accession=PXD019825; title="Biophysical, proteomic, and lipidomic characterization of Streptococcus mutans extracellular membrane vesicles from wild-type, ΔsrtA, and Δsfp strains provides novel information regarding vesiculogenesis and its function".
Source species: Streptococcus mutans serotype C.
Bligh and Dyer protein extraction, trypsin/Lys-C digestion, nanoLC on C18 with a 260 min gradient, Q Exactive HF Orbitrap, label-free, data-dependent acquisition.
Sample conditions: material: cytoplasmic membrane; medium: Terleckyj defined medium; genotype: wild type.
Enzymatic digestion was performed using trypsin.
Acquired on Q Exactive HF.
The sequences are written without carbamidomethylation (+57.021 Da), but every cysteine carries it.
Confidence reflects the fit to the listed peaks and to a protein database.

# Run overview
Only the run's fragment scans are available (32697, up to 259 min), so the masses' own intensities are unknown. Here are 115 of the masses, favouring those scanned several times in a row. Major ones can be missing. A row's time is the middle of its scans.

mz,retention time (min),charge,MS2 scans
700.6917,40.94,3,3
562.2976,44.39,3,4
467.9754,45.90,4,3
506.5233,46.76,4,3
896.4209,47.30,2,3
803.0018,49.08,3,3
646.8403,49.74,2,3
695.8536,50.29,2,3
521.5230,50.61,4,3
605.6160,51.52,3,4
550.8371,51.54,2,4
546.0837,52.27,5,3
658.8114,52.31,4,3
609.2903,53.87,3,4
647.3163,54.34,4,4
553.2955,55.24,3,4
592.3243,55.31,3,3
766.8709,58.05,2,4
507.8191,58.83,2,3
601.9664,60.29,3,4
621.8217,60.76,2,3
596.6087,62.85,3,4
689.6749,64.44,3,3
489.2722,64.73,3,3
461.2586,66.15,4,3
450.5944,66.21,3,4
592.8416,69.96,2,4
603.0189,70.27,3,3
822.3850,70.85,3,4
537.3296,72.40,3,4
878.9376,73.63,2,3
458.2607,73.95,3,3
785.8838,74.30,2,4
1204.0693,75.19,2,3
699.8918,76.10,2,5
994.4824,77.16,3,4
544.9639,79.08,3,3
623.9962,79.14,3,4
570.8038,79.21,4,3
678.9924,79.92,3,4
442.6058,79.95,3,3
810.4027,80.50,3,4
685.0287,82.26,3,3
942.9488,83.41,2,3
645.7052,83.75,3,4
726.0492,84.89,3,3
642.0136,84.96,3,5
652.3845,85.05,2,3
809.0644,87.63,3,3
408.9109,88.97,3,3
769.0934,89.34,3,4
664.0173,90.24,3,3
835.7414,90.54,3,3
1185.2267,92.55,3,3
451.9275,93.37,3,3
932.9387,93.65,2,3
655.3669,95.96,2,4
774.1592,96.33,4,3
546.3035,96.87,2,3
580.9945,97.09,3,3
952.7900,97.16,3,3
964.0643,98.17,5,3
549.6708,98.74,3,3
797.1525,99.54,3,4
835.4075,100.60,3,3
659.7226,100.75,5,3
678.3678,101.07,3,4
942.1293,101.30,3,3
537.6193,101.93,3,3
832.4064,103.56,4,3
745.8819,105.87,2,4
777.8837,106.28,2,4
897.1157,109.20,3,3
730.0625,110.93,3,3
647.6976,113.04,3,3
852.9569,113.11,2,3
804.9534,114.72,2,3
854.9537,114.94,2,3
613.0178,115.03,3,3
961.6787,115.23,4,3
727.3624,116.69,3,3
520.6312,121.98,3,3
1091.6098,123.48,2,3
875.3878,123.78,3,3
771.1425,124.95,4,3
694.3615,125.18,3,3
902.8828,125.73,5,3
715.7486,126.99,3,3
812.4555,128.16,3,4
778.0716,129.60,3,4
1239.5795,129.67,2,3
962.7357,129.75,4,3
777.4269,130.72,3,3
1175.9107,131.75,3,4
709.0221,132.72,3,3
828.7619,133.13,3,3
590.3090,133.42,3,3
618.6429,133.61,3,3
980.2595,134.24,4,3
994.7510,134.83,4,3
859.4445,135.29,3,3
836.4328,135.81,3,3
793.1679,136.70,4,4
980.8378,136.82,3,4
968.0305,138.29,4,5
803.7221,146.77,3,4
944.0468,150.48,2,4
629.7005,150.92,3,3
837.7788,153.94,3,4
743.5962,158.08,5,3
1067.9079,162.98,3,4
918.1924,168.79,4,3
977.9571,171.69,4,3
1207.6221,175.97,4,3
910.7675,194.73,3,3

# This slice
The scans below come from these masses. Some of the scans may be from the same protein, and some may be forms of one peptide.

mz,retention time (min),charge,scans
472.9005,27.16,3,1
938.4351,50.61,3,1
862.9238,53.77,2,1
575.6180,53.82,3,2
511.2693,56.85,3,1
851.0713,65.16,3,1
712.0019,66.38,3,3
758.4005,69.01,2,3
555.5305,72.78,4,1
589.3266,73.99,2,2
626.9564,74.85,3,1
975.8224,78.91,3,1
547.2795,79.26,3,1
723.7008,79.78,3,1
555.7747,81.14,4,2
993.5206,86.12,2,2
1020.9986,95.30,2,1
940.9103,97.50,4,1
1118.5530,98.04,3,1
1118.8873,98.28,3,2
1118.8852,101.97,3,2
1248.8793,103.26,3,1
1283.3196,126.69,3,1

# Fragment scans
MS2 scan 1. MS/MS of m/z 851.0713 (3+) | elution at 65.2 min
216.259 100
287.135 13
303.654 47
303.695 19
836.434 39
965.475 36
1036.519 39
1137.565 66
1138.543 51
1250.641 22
Top hit: SAQSFEHVDHYLTAESWYRPK
Match probability: 90%
Protein: Glucosyltransferase-I (gtfB, P08987)
Explained peaks:
836.434 y6
965.475 y7
1036.519 y8
1137.565 y9
1250.641 y10
287.135 b3

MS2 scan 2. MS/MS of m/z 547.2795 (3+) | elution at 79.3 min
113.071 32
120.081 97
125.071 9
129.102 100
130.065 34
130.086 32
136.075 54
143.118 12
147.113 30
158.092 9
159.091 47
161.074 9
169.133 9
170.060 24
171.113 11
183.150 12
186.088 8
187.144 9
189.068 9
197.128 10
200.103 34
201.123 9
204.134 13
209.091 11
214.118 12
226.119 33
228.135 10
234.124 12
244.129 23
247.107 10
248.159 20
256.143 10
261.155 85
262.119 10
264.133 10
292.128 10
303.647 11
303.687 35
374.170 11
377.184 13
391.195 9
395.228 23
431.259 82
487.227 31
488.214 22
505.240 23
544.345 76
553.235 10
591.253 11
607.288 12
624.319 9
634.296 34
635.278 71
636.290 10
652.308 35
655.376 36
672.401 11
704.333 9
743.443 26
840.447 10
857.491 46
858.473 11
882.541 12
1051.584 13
Top hit: QYVNFMNAQLGINK
Match probability: 99%
Protein: a variant or close relative of Glucosyltransferase-I (gtfB, P08987)
Explained peaks:
147.113 y1
261.155 y2
431.259 y4
544.345 y5
672.401 y6
743.443 y7
857.491 y8
292.128 b2
391.195 b3
505.240 b4
652.308 b5
129.102 y1-18
130.086 y1-17
244.129 y2-17
655.376 y6-17
840.447 y8-17
374.170 b3-17
487.227 b4-18
488.214 b4-17
634.296 b5-18
635.278 b5-17
264.133 a2
143.118 LG-28 internal
158.092 NA-28 internal
171.113 LG internal
186.088 NA internal
200.103 AQ internal
214.118 VN internal
228.135 IN internal
234.124 NF-28 internal
262.119 NF internal
377.184 YVN internal
120.081 immonium F
136.075 immonium Y

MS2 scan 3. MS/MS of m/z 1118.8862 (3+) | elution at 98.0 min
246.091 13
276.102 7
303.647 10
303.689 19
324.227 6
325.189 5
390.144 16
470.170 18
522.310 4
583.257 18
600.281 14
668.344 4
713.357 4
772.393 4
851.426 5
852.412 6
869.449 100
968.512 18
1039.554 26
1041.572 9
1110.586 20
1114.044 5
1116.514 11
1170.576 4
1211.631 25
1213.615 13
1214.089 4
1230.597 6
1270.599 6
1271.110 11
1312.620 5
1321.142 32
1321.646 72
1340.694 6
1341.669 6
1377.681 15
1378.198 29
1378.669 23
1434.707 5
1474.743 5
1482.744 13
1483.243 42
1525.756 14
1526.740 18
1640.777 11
Top hit: SGMNPLITNSLVN[Deamidated]RTDDNAETAAVPSYSFIR
Match probability: 65%
Not ruled out: SGMNPLITNSLVNRTDDN[Deamidated]AETAAVPSYSFIR [25%]
These differ only in where the modification sits.
Protein: Glucosyltransferase-I (gtfB, P08987) (or a close relative)
Explained peaks (first sequence):
522.310 y4
772.393 y6
869.449 y7
968.512 y8
1039.554 y9
1110.586 y10
1211.631 y11
1340.694 y12
1525.756 y14
1640.777 y15
1114.044 y20^2
1170.576 y21^2
1214.089 y22^2
1271.110 y23^2
1321.646 y24^2
1378.198 y25^2
1434.707 y26^2
1483.243 y27^2
276.102 b3
390.144 b4
600.281 b6
713.357 b7
668.344 y5-17
851.426 y7-18
852.412 y7-17
1312.620 y24-18^2
1474.743 y27-17^2
470.170 b5-17
583.257 b6-17
246.091 MN internal
324.227 PLI internal
325.189 NPL internal

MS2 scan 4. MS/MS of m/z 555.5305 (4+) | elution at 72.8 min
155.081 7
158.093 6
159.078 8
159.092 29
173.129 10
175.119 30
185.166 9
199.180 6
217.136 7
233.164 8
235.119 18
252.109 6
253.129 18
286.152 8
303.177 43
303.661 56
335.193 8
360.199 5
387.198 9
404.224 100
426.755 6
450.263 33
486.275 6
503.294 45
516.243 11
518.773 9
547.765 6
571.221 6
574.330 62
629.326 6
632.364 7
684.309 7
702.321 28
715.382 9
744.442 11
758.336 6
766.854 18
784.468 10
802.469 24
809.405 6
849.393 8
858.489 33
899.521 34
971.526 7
Top hit: NSKGEWFLFDHNGIAVTGAR
Match probability: 99%
Protein: a variant or close relative of Glucosyltransferase-I (gtfB, P08987)
Explained peaks:
175.119 y1
303.177 y3
404.224 y4
503.294 y5
574.330 y6
744.442 y8
858.489 y9
629.326 y12^2
387.198 b4
516.243 b5
702.321 b6
849.393 b7
766.854 b13^2
158.093 y1-17
286.152 y3-17
486.275 y5-17
684.309 b6-18
758.336 b13-17^2
159.078 TG internal
252.109 HN internal
159.092 immonium W

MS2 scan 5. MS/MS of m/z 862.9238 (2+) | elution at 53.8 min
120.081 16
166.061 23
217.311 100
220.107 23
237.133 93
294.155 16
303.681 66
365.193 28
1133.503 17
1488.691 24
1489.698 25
Top hit: VHGAVQYFDASGFQAK
Match probability: 60%
Not ruled out: something unlisted [40%]
Protein: a variant or close relative of Glucosyltransferase-I (gtfB, P08987), if the peptide is right
Explained peaks:
1488.691 y14
237.133 b2
294.155 b3
365.193 b4
1489.698 b14-18
120.081 immonium F

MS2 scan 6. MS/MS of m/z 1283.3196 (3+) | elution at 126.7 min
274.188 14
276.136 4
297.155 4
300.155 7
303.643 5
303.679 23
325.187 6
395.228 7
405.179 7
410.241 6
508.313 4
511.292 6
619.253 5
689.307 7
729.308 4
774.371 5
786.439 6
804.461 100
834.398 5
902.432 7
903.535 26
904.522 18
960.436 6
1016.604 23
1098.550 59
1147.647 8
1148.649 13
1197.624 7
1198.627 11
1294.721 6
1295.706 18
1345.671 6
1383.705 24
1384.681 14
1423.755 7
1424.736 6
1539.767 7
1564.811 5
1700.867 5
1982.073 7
Top hit: GELIFTAADIKGYANPQVSGYLGVWVPVGAAADQDVR
Match probability: 90%
Protein: Glucosyltransferase-I (gtfB, P08987) (or a close relative)
Explained peaks:
274.188 y2
774.371 y7
902.432 y9
1098.550 y11
1197.624 y12
1383.705 y13
1539.767 y15
300.155 b3
1564.811 b15
395.228 b4-18
1198.627 b12-18
325.187 PQV internal

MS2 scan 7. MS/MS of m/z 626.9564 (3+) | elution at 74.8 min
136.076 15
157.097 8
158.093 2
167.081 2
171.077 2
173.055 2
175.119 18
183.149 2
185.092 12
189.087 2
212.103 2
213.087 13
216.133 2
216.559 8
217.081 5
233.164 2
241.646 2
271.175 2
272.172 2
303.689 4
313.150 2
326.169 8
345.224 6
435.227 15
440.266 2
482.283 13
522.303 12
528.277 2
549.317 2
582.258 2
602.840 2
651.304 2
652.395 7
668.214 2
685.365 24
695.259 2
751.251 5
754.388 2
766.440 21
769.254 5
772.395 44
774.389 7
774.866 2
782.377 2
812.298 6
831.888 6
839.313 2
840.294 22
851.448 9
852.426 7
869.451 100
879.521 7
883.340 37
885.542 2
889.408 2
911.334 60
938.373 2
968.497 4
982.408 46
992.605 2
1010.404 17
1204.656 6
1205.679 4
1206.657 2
Top hit: TDDNAETAAVPSYSFIR with a sodium ion in place of a proton (+21.982 Da); the site is not settled
Match probability: 90%
Protein: Glucosyltransferase-I (gtfB, P08987) (or a close relative)
Explained peaks:
175.119 y1
522.303 y4
685.365 y5
772.395 y6
869.451 y7
435.227 y7^2
831.888 y15^2
889.408 y16^2
217.081 b2
668.214 b6
769.254 b7
840.294 b8
911.334 b9
1010.404 b10
158.093 y1-17
271.175 y2-17
754.388 y6-18
851.448 y7-18
852.426 y7-17
751.251 b7-18
189.087 a2
812.298 a8
883.340 a9
982.408 a10
157.097 PS-28 internal
167.081 PS-18 internal
185.092 PS internal
582.258 PSYSF internal
136.076 immonium Y

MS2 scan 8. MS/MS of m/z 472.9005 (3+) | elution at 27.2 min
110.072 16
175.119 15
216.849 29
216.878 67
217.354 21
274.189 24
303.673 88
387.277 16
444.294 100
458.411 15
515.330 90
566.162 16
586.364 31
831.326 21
Top hit: AYHSDQEAAGLVR
Match probability: 99%
Protein: Glucosyltransferase-I (gtfB, P08987) (or a close relative)
Explained peaks:
175.119 y1
274.189 y2
387.277 y3
444.294 y4
515.330 y5
586.364 y6
831.326 b7
110.072 immonium H

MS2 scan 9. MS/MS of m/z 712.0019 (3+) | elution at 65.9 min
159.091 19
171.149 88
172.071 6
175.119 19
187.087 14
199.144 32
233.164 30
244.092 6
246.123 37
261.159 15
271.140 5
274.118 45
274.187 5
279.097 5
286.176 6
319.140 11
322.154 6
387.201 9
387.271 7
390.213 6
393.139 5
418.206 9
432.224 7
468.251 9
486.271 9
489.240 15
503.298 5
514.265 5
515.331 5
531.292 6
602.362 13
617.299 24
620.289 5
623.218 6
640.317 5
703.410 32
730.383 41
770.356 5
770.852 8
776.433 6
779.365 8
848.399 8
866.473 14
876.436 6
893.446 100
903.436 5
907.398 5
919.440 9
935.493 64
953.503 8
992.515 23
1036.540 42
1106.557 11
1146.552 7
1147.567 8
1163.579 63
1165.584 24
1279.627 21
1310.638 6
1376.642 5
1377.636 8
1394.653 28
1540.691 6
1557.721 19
Top hit: YGRISYYDGNSGDQIRNR
Match probability: 60%
Not ruled out: something unlisted [40%]
Protein: a variant or close relative of Glucosyltransferase-I (gtfB, P08987), if the peptide is right
Explained peaks:
175.119 y1
1394.653 y12
1557.721 y13
779.365 y13^2
903.436 b7
1376.642 y12-18
1377.636 y12-17
1540.691 y13-17
770.356 y13-18^2
770.852 y13-17^2

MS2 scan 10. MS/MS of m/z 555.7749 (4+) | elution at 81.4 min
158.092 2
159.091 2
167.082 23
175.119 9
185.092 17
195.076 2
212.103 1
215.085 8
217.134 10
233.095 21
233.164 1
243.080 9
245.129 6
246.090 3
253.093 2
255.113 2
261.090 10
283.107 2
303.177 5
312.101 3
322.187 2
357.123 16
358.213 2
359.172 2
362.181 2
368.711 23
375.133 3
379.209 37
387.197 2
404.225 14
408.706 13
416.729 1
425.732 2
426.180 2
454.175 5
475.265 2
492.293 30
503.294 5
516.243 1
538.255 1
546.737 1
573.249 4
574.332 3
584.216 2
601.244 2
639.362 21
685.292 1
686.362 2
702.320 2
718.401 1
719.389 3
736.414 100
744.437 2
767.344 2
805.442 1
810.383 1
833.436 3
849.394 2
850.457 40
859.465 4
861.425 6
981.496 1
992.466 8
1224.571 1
Relative to scan 4, the neutral mass is about 0.98 Da heavier. The peaks in common include that scan's b6, b7, y1, y3, y4, y5, y6 and y8. Moved by the same mass, divided by the ion's charge: that scan's b13^2 to 767.344, y9 to 859.465.
Top hit: NSKGEWFLFDHN[Deamidated]GIAVTGAR
Match probability: 90%
Protein: a variant or close relative of Glucosyltransferase-I (gtfB, P08987)
Explained peaks:
175.119 y1
303.177 y3
404.225 y4
503.294 y5
574.332 y6
744.437 y8
859.465 y9
686.362 y13^2
387.197 b4
516.243 b5
702.320 b6
849.394 b7
1224.571 b10
767.344 b13^2
158.092 y1-17
685.292 b6-17
159.091 immonium W

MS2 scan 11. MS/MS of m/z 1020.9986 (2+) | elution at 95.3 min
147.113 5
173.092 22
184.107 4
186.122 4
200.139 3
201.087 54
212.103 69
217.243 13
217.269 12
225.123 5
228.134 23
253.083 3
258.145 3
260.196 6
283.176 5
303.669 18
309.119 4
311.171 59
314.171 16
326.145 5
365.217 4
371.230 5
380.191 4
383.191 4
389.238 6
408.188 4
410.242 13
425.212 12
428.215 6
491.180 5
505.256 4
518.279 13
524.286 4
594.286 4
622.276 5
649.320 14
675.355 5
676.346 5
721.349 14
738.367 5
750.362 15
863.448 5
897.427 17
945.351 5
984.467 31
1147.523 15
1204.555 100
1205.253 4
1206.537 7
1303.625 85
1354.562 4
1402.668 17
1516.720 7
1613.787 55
Top hit: AEINPNVVGYSFTMEEIK
Match probability: 99%
Protein: Glucosyltransferase-I (gtfB, P08987) (or a close relative)
Explained peaks:
147.113 y1
260.196 y2
389.238 y3
518.279 y4
649.320 y5
750.362 y6
897.427 y7
984.467 y8
1147.523 y9
1204.555 y10
1303.625 y11
1402.668 y12
1516.720 y13
1613.787 y14
201.087 b2
314.171 b3
428.215 b4
738.367 b7
371.230 y3-18
622.276 b6-17
721.349 b7-17
173.092 a2
184.107 NP-28 internal
200.139 IN-28 internal
212.103 NP internal
228.134 IN internal
311.171 PNV internal
326.145 NPN internal
425.212 NPNV internal
491.180 TMEE internal

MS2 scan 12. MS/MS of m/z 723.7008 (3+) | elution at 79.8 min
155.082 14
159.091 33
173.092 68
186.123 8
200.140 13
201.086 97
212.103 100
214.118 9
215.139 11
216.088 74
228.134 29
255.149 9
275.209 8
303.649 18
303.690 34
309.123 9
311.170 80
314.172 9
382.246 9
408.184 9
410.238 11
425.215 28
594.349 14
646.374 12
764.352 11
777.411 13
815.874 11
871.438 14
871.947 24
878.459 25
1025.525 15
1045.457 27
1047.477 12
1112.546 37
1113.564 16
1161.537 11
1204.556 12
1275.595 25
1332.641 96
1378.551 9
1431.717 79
Compared with scan 11, this peptide measures about 128.10 Da heavier. Recurring here: that scan's b2 and b3. Shifted by that mass: scan 11's y1 to 275.209 (y2 here), y4 to 646.374 (y5 here), y5 to 777.411 (y6 here), y6 to 878.459 (y7 here), y7 to 1025.525 (y8 here).
Top hit: AEINPNVVGYSFTMEEIKK
Match probability: 99%
Protein: Glucosyltransferase-I (gtfB, P08987) (or a close relative)
Explained peaks:
275.209 y2
646.374 y5
777.411 y6
878.459 y7
1025.525 y8
1112.546 y9
1332.641 y11
1431.717 y12
871.438 y15^2
201.086 b2
314.172 b3
173.092 a2
186.123 NV-28 internal
212.103 NP internal
214.118 NV internal
228.134 IN internal
311.170 PNV internal
410.238 PNVV internal
871.947 y15^2 isotope

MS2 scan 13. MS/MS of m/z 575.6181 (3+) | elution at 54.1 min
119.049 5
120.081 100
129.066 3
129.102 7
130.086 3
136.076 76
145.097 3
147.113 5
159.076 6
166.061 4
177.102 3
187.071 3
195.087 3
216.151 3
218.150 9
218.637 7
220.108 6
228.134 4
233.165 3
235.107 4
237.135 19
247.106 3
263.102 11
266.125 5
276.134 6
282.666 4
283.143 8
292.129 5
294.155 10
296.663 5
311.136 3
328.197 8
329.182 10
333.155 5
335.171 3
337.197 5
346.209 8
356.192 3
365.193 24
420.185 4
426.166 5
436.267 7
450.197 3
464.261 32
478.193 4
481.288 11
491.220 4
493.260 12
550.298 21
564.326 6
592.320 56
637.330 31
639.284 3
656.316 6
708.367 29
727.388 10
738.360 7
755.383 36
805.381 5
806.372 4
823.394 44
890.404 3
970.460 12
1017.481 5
Top hit: VHGAVQYFDASGFQAK
Match probability: 99%
Protein: a variant or close relative of Glucosyltransferase-I (gtfB, P08987)
Explained peaks:
147.113 y1
218.150 y2
346.209 y3
550.298 y5
637.330 y6
708.367 y7
823.394 y8
970.460 y9
237.135 b2
294.155 b3
365.193 b4
464.261 b5
592.320 b6
296.663 b6^2
755.383 b7
1017.481 b9
129.102 y1-18
130.086 y1-17
328.197 y3-18
329.182 y3-17
805.381 y8-18
806.372 y8-17
738.360 b7-17
337.197 a4
436.267 a5
564.326 a6
727.388 a7
129.066 GA internal
159.076 AS internal
187.071 DA internal
195.087 HG internal
228.134 VQ internal
235.107 FD-28 internal
263.102 FD internal
266.125 HGA internal
276.134 FQ internal
283.143 YF-28 internal
292.129 QY internal
311.136 YF internal
333.155 GFQ internal
356.192 GAVQ internal
420.185 SGFQ internal
426.166 YFD internal
120.081 immonium F
136.076 immonium Y

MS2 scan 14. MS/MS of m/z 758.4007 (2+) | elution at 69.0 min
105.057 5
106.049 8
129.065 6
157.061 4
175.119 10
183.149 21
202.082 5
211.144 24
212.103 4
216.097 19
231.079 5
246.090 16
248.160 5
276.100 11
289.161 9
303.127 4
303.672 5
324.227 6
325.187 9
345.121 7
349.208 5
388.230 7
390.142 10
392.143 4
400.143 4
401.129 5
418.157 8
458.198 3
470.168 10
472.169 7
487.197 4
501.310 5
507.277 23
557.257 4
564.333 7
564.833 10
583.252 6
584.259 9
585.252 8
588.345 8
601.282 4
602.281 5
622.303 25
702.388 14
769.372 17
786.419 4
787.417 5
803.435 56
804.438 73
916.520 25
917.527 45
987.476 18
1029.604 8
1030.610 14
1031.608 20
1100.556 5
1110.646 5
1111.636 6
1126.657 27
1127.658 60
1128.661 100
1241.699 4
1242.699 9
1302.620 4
Top hit: SGMNPLITNSLVNR
Match probability: 99%
Protein: Glucosyltransferase-I (gtfB, P08987) (or a close relative)
Explained peaks:
175.119 y1
289.161 y2
388.230 y3
501.310 y4
588.345 y5
702.388 y6
803.435 y7
916.520 y8
1029.604 y9
1126.657 y10
276.100 b3
390.142 b4
487.197 b5
470.168 b5-17
583.252 b6-17
303.127 TNS internal
324.227 PLI internal
325.187 NPL internal

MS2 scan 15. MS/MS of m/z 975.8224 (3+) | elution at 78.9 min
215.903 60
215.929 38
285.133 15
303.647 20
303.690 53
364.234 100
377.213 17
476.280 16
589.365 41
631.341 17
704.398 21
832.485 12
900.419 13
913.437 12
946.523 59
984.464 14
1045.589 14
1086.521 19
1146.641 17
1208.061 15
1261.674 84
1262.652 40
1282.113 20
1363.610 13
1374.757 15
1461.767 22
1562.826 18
Top hit: ILHFDETGAYTDTSIDTVNKDIVTTR
Match probability: 99%
Protein: Glucosyltransferase-I (gtfB, P08987)
Explained peaks:
377.213 y3
476.280 y4
589.365 y5
704.398 y6
832.485 y7
946.523 y8
1045.589 y9
1146.641 y10
1261.674 y11
631.341 y11^2
1374.757 y12
1461.767 y13
1562.826 y14
1208.061 y22^2
364.234 b3
913.437 b8
984.464 b9
1363.610 b12
285.133 HF internal

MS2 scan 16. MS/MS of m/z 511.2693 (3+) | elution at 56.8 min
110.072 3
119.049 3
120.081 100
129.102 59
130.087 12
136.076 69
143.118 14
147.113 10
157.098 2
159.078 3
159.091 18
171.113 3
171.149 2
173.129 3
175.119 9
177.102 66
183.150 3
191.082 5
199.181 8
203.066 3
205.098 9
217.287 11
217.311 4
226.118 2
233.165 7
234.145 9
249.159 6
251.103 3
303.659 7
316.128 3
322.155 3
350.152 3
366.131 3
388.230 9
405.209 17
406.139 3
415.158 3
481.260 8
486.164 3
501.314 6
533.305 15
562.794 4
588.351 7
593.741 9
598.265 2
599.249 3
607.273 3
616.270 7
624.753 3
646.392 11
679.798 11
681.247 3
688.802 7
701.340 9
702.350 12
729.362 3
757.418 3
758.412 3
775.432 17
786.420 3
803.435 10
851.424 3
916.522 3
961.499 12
Relative to scan 14, the neutral mass is about 16.00 Da heavier. The peaks in common include that scan's y1, y3, y4, y5, y7 and y8. Shifted by that mass: that scan's b4 to 406.139.
Top hit: SGM[Oxidation]NPLITNSLVNR
Match probability: 90%
Protein: Glucosyltransferase-I (gtfB, P08987) (or a close relative)
Explained peaks:
175.119 y1
388.230 y3
501.314 y4
588.351 y5
803.435 y7
916.522 y8
406.139 b4
616.270 b6
729.362 b7
786.420 y7-17
486.164 b5-17
598.265 b6-18
599.249 b6-17
Probable co-eluting peptide: GFSDYWEIKGNSK/3 at m/z 510.91, with y1 147.113, b2 205.098, y2 234.145, y4 405.209, y5 533.305, y6 646.392, y7 775.432

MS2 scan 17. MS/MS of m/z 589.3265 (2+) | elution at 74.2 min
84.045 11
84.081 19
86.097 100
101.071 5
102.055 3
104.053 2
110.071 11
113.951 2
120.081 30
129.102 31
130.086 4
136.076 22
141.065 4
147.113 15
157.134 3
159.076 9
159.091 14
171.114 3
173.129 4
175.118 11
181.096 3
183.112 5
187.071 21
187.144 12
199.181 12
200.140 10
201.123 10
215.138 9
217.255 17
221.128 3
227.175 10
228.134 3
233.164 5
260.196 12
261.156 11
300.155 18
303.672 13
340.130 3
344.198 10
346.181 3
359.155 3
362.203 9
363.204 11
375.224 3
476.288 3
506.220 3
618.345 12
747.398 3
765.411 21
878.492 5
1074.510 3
Top hit: GELIFTAADIK
Match probability: 99%
Protein: Glucosyltransferase-I (gtfB, P08987) (or a close relative)
Explained peaks:
147.113 y1
260.196 y2
375.224 y3
618.345 y6
765.411 y7
878.492 y8
187.071 b2
300.155 b3
129.102 y1-18
130.086 y1-17
747.398 y7-18
159.076 a2
199.181 LI-28 internal
227.175 LI internal
344.198 IFT-18 internal
359.155 TAAD internal
362.203 IFT internal
84.045 immonium E-18
84.081 immonium K-17
86.097 immonium L/I
102.055 immonium E
120.081 immonium F

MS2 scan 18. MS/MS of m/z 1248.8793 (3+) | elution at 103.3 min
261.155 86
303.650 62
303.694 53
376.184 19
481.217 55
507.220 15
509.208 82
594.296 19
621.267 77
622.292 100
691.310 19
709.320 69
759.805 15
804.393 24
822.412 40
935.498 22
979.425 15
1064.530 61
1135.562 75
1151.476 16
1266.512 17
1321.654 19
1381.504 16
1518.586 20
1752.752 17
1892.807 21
Top hit: AANDHLSILEAWSDNDTPYLHDDGDNMINMDNK
Match probability: 99%
Protein: Glucosyltransferase-I (gtfB, P08987)
Explained peaks:
261.155 y2
376.184 y3
507.220 y4
621.267 y5
979.425 y8
1151.476 y10
1266.512 y11
1518.586 y13
759.805 y13^2
509.208 b5
622.292 b6
709.320 b7
822.412 b8
935.498 b9
1064.530 b10
1135.562 b11
1321.654 b12
1752.752 b16
481.217 y8-18^2
691.310 b7-18
804.393 b8-18
594.296 a6

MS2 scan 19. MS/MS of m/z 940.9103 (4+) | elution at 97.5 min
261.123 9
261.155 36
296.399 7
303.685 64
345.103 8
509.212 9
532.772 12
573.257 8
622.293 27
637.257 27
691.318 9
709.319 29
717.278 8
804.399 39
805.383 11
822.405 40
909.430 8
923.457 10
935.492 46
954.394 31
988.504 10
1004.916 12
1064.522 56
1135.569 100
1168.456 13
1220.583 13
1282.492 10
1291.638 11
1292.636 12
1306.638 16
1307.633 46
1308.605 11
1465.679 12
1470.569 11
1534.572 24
Against scan 18, this peptide measures about 16.00 Da heavier. The peaks in common include scan 18's b5, b6, b7, b8, b9, b10, b11 and y2. Moved by the same mass: scan 18's y5 to 637.257, y11 to 1282.492, y13 to 1534.572.
Top hit: AANDHLSILEAWSDNDTPYLHDDGDNMINM[Oxidation]DNK
Match probability: 80%
Not ruled out: AANDHLSILEAWSDNDTPYLHDDGDNM[Oxidation]INMDNK [5%]
These differ only in where the modification sits.
Protein: Glucosyltransferase-I (gtfB, P08987)
Explained peaks (first sequence):
261.155 y2
637.257 y5
1282.492 y11
1534.572 y13
954.394 y16^2
1004.916 y17^2
509.212 b5
622.293 b6
709.319 b7
822.405 b8
935.492 b9
1064.522 b10
532.772 b10^2
1135.569 b11
573.257 y5-64
1168.456 y20-17^2
691.318 b7-18
804.399 b8-18
805.383 b8-17
261.123 PY internal
345.103 DND internal

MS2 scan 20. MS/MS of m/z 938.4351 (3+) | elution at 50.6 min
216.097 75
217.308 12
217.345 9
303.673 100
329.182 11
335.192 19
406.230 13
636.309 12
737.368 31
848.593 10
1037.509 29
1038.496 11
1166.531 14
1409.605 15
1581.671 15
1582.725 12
Top hit: SQISNDSNTSVVTANEESNVTTEATSK
Match probability: 90%
Protein: a variant or close relative of Glucosyltransferase-I (gtfB, P08987)
Explained peaks:
335.192 y3
406.230 y4
737.368 y7
1037.509 y10
216.097 b2
329.182 b3

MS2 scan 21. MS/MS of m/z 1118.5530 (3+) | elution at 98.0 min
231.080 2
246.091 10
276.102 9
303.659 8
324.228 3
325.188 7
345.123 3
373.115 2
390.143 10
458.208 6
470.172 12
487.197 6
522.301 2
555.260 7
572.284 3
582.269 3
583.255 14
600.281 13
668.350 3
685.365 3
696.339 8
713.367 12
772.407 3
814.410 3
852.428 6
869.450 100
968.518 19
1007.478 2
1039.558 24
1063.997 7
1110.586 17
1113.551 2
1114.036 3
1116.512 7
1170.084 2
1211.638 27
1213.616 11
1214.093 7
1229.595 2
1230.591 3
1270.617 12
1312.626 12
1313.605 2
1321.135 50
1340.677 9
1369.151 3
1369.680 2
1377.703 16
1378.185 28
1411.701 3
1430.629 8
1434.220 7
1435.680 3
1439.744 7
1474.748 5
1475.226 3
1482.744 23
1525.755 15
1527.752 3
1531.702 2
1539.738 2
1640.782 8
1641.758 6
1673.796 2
Against scan 14, this peptide measures about 1837.85 Da heavier. Recurring here: scan 14's b3, b4 and b5.
Top hit: SGMNPLITNSLVNRTDDNAETAAVPSYSFIR
Match probability: 99%
Protein: Glucosyltransferase-I (gtfB, P08987) (or a close relative)
Explained peaks:
522.301 y4
685.365 y5
772.407 y6
869.450 y7
968.518 y8
1039.558 y9
1110.586 y10
1211.638 y11
1340.677 y12
1411.701 y13
1525.755 y14
1640.782 y15
1063.997 y19^2
1113.551 y20^2
1170.084 y21^2
1213.616 y22^2
1270.617 y23^2
1321.135 y24^2
1377.703 y25^2
1434.220 y26^2
1482.744 y27^2
276.102 b3
390.143 b4
487.197 b5
600.281 b6
713.367 b7
814.410 b8
1007.478 b19^2
668.350 y5-17
852.428 y7-17
1312.626 y24-17^2
1369.151 y25-17^2
373.115 b4-17
470.172 b5-17
582.269 b6-18
583.255 b6-17
696.339 b7-17
1114.036 b21-17^2
572.284 a6
246.091 MN internal
324.228 PLI internal
325.188 NPL internal

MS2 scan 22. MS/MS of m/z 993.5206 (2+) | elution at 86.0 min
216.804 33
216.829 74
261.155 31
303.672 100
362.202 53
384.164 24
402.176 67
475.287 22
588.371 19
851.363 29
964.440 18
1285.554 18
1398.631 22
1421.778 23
Top hit: YTHYNTALSYALLLTNK
Match probability: 99%
Protein: Glucosyltransferase-I (gtfB, P08987) (or a close relative)
Explained peaks:
261.155 y2
362.202 y3
475.287 y4
588.371 y5
1421.778 y13
402.176 b3
851.363 b7
964.440 b8
384.164 b3-18

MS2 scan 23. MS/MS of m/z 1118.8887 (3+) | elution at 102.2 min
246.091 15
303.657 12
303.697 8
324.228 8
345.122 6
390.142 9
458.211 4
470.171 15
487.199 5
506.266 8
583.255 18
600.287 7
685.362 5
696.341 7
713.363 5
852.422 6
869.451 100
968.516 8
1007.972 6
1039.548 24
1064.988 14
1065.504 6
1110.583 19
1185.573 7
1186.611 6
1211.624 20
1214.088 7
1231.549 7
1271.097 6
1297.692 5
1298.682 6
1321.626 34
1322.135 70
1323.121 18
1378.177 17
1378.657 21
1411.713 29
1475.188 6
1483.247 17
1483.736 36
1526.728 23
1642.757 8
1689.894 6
Compared with scan 21, this peptide measures about 1.01 Da heavier. Recurring here: that scan's b7, y5, y7, y8, y9, y10, y11 and y13. Shifted by that mass, divided by the ion's charge: that scan's b19^2 to 1007.972, y23^2 to 1271.097, y24^2 to 1321.626, y25^2 to 1378.177, y27^2 to 1483.247.
Top hit: SGMNPLITNSLVNRTDDN[Deamidated]AETAAVPSYSFIR
Match probability: 60%
Not ruled out: SGMNPLITNSLVN[Deamidated]RTDDNAETAAVPSYSFIR [25%]; something unlisted [15%]
These differ only in where the modification sits.
Protein: Glucosyltransferase-I (gtfB, P08987) (or a close relative)
Explained peaks (first sequence):
685.362 y5
869.451 y7
968.516 y8
1039.548 y9
1110.583 y10
1211.624 y11
1411.713 y13
1526.728 y14
1214.088 y22^2
1271.097 y23^2
1321.626 y24^2
1378.177 y25^2
1483.247 y27^2
390.142 b4
487.199 b5
600.287 b6
713.363 b7
1007.972 b19^2
852.422 y7-17
470.171 b5-17
583.255 b6-17
696.341 b7-17
246.091 MN internal
324.228 PLI internal
1322.135 y24^2 isotope
1483.736 y27^2 isotope

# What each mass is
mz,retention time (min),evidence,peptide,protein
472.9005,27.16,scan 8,AYHSDQEAAGLVR,gtfB (or a close relative)
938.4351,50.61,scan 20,SQISNDSNTSVVTANEESNVTTEATSK,a variant or close relative of gtfB
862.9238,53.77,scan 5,VHGAVQYFDASGFQAK (uncertain),"a variant or close relative of gtfB, if the peptide is right"
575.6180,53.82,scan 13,VHGAVQYFDASGFQAK,a variant or close relative of gtfB
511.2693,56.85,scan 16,SGM[Oxidation]NPLITNSLVNR,gtfB (or a close relative)
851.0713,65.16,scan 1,SAQSFEHVDHYLTAESWYRPK,gtfB
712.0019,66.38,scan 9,YGRISYYDGNSGDQIRNR (uncertain),"a variant or close relative of gtfB, if the peptide is right"
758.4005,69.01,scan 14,SGMNPLITNSLVNR,gtfB (or a close relative)
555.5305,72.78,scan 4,NSKGEWFLFDHNGIAVTGAR,a variant or close relative of gtfB
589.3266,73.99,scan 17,GELIFTAADIK,gtfB (or a close relative)
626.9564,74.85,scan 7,"TDDNAETAAVPSYSFIR plus a sodium ion in place of a proton (+21.982 Da), site not determined",gtfB (or a close relative)
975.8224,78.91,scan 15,ILHFDETGAYTDTSIDTVNKDIVTTR,gtfB
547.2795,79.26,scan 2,QYVNFMNAQLGINK,a variant or close relative of gtfB
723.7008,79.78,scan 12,AEINPNVVGYSFTMEEIKK,gtfB (or a close relative)
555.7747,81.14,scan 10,NSKGEWFLFDHN[Deamidated]GIAVTGAR,a variant or close relative of gtfB
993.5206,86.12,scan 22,YTHYNTALSYALLLTNK,gtfB (or a close relative)
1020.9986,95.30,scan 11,AEINPNVVGYSFTMEEIK,gtfB (or a close relative)
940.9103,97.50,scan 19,AANDHLSILEAWSDNDTPYLHDDGDNMINM[Oxidation]DNK (site uncertain),gtfB
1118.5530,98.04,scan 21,SGMNPLITNSLVNRTDDNAETAAVPSYSFIR,gtfB (or a close relative)
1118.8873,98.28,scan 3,SGMNPLITNSLVN[Deamidated]RTDDNAETAAVPSYSFIR (site uncertain),gtfB (or a close relative)
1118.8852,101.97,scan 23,SGMNPLITNSLVNRTDDN[Deamidated]AETAAVPSYSFIR (site uncertain),gtfB (or a close relative)
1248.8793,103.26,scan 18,AANDHLSILEAWSDNDTPYLHDDGDNMINMDNK,gtfB
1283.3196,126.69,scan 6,GELIFTAADIKGYANPQVSGYLGVWVPVGAAADQDVR,gtfB (or a close relative)

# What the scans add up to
- Scans 1, 2, 3, 4, 6, 7, 8, 10, 11, 12, 13, 14, 15, 16, 17, 18, 19, 20, 21, 22 and 23: 16 peptides of Glucosyltransferase-I (gtfB, P08987) or of its close relatives. Scans 5 and 9 may belong here too.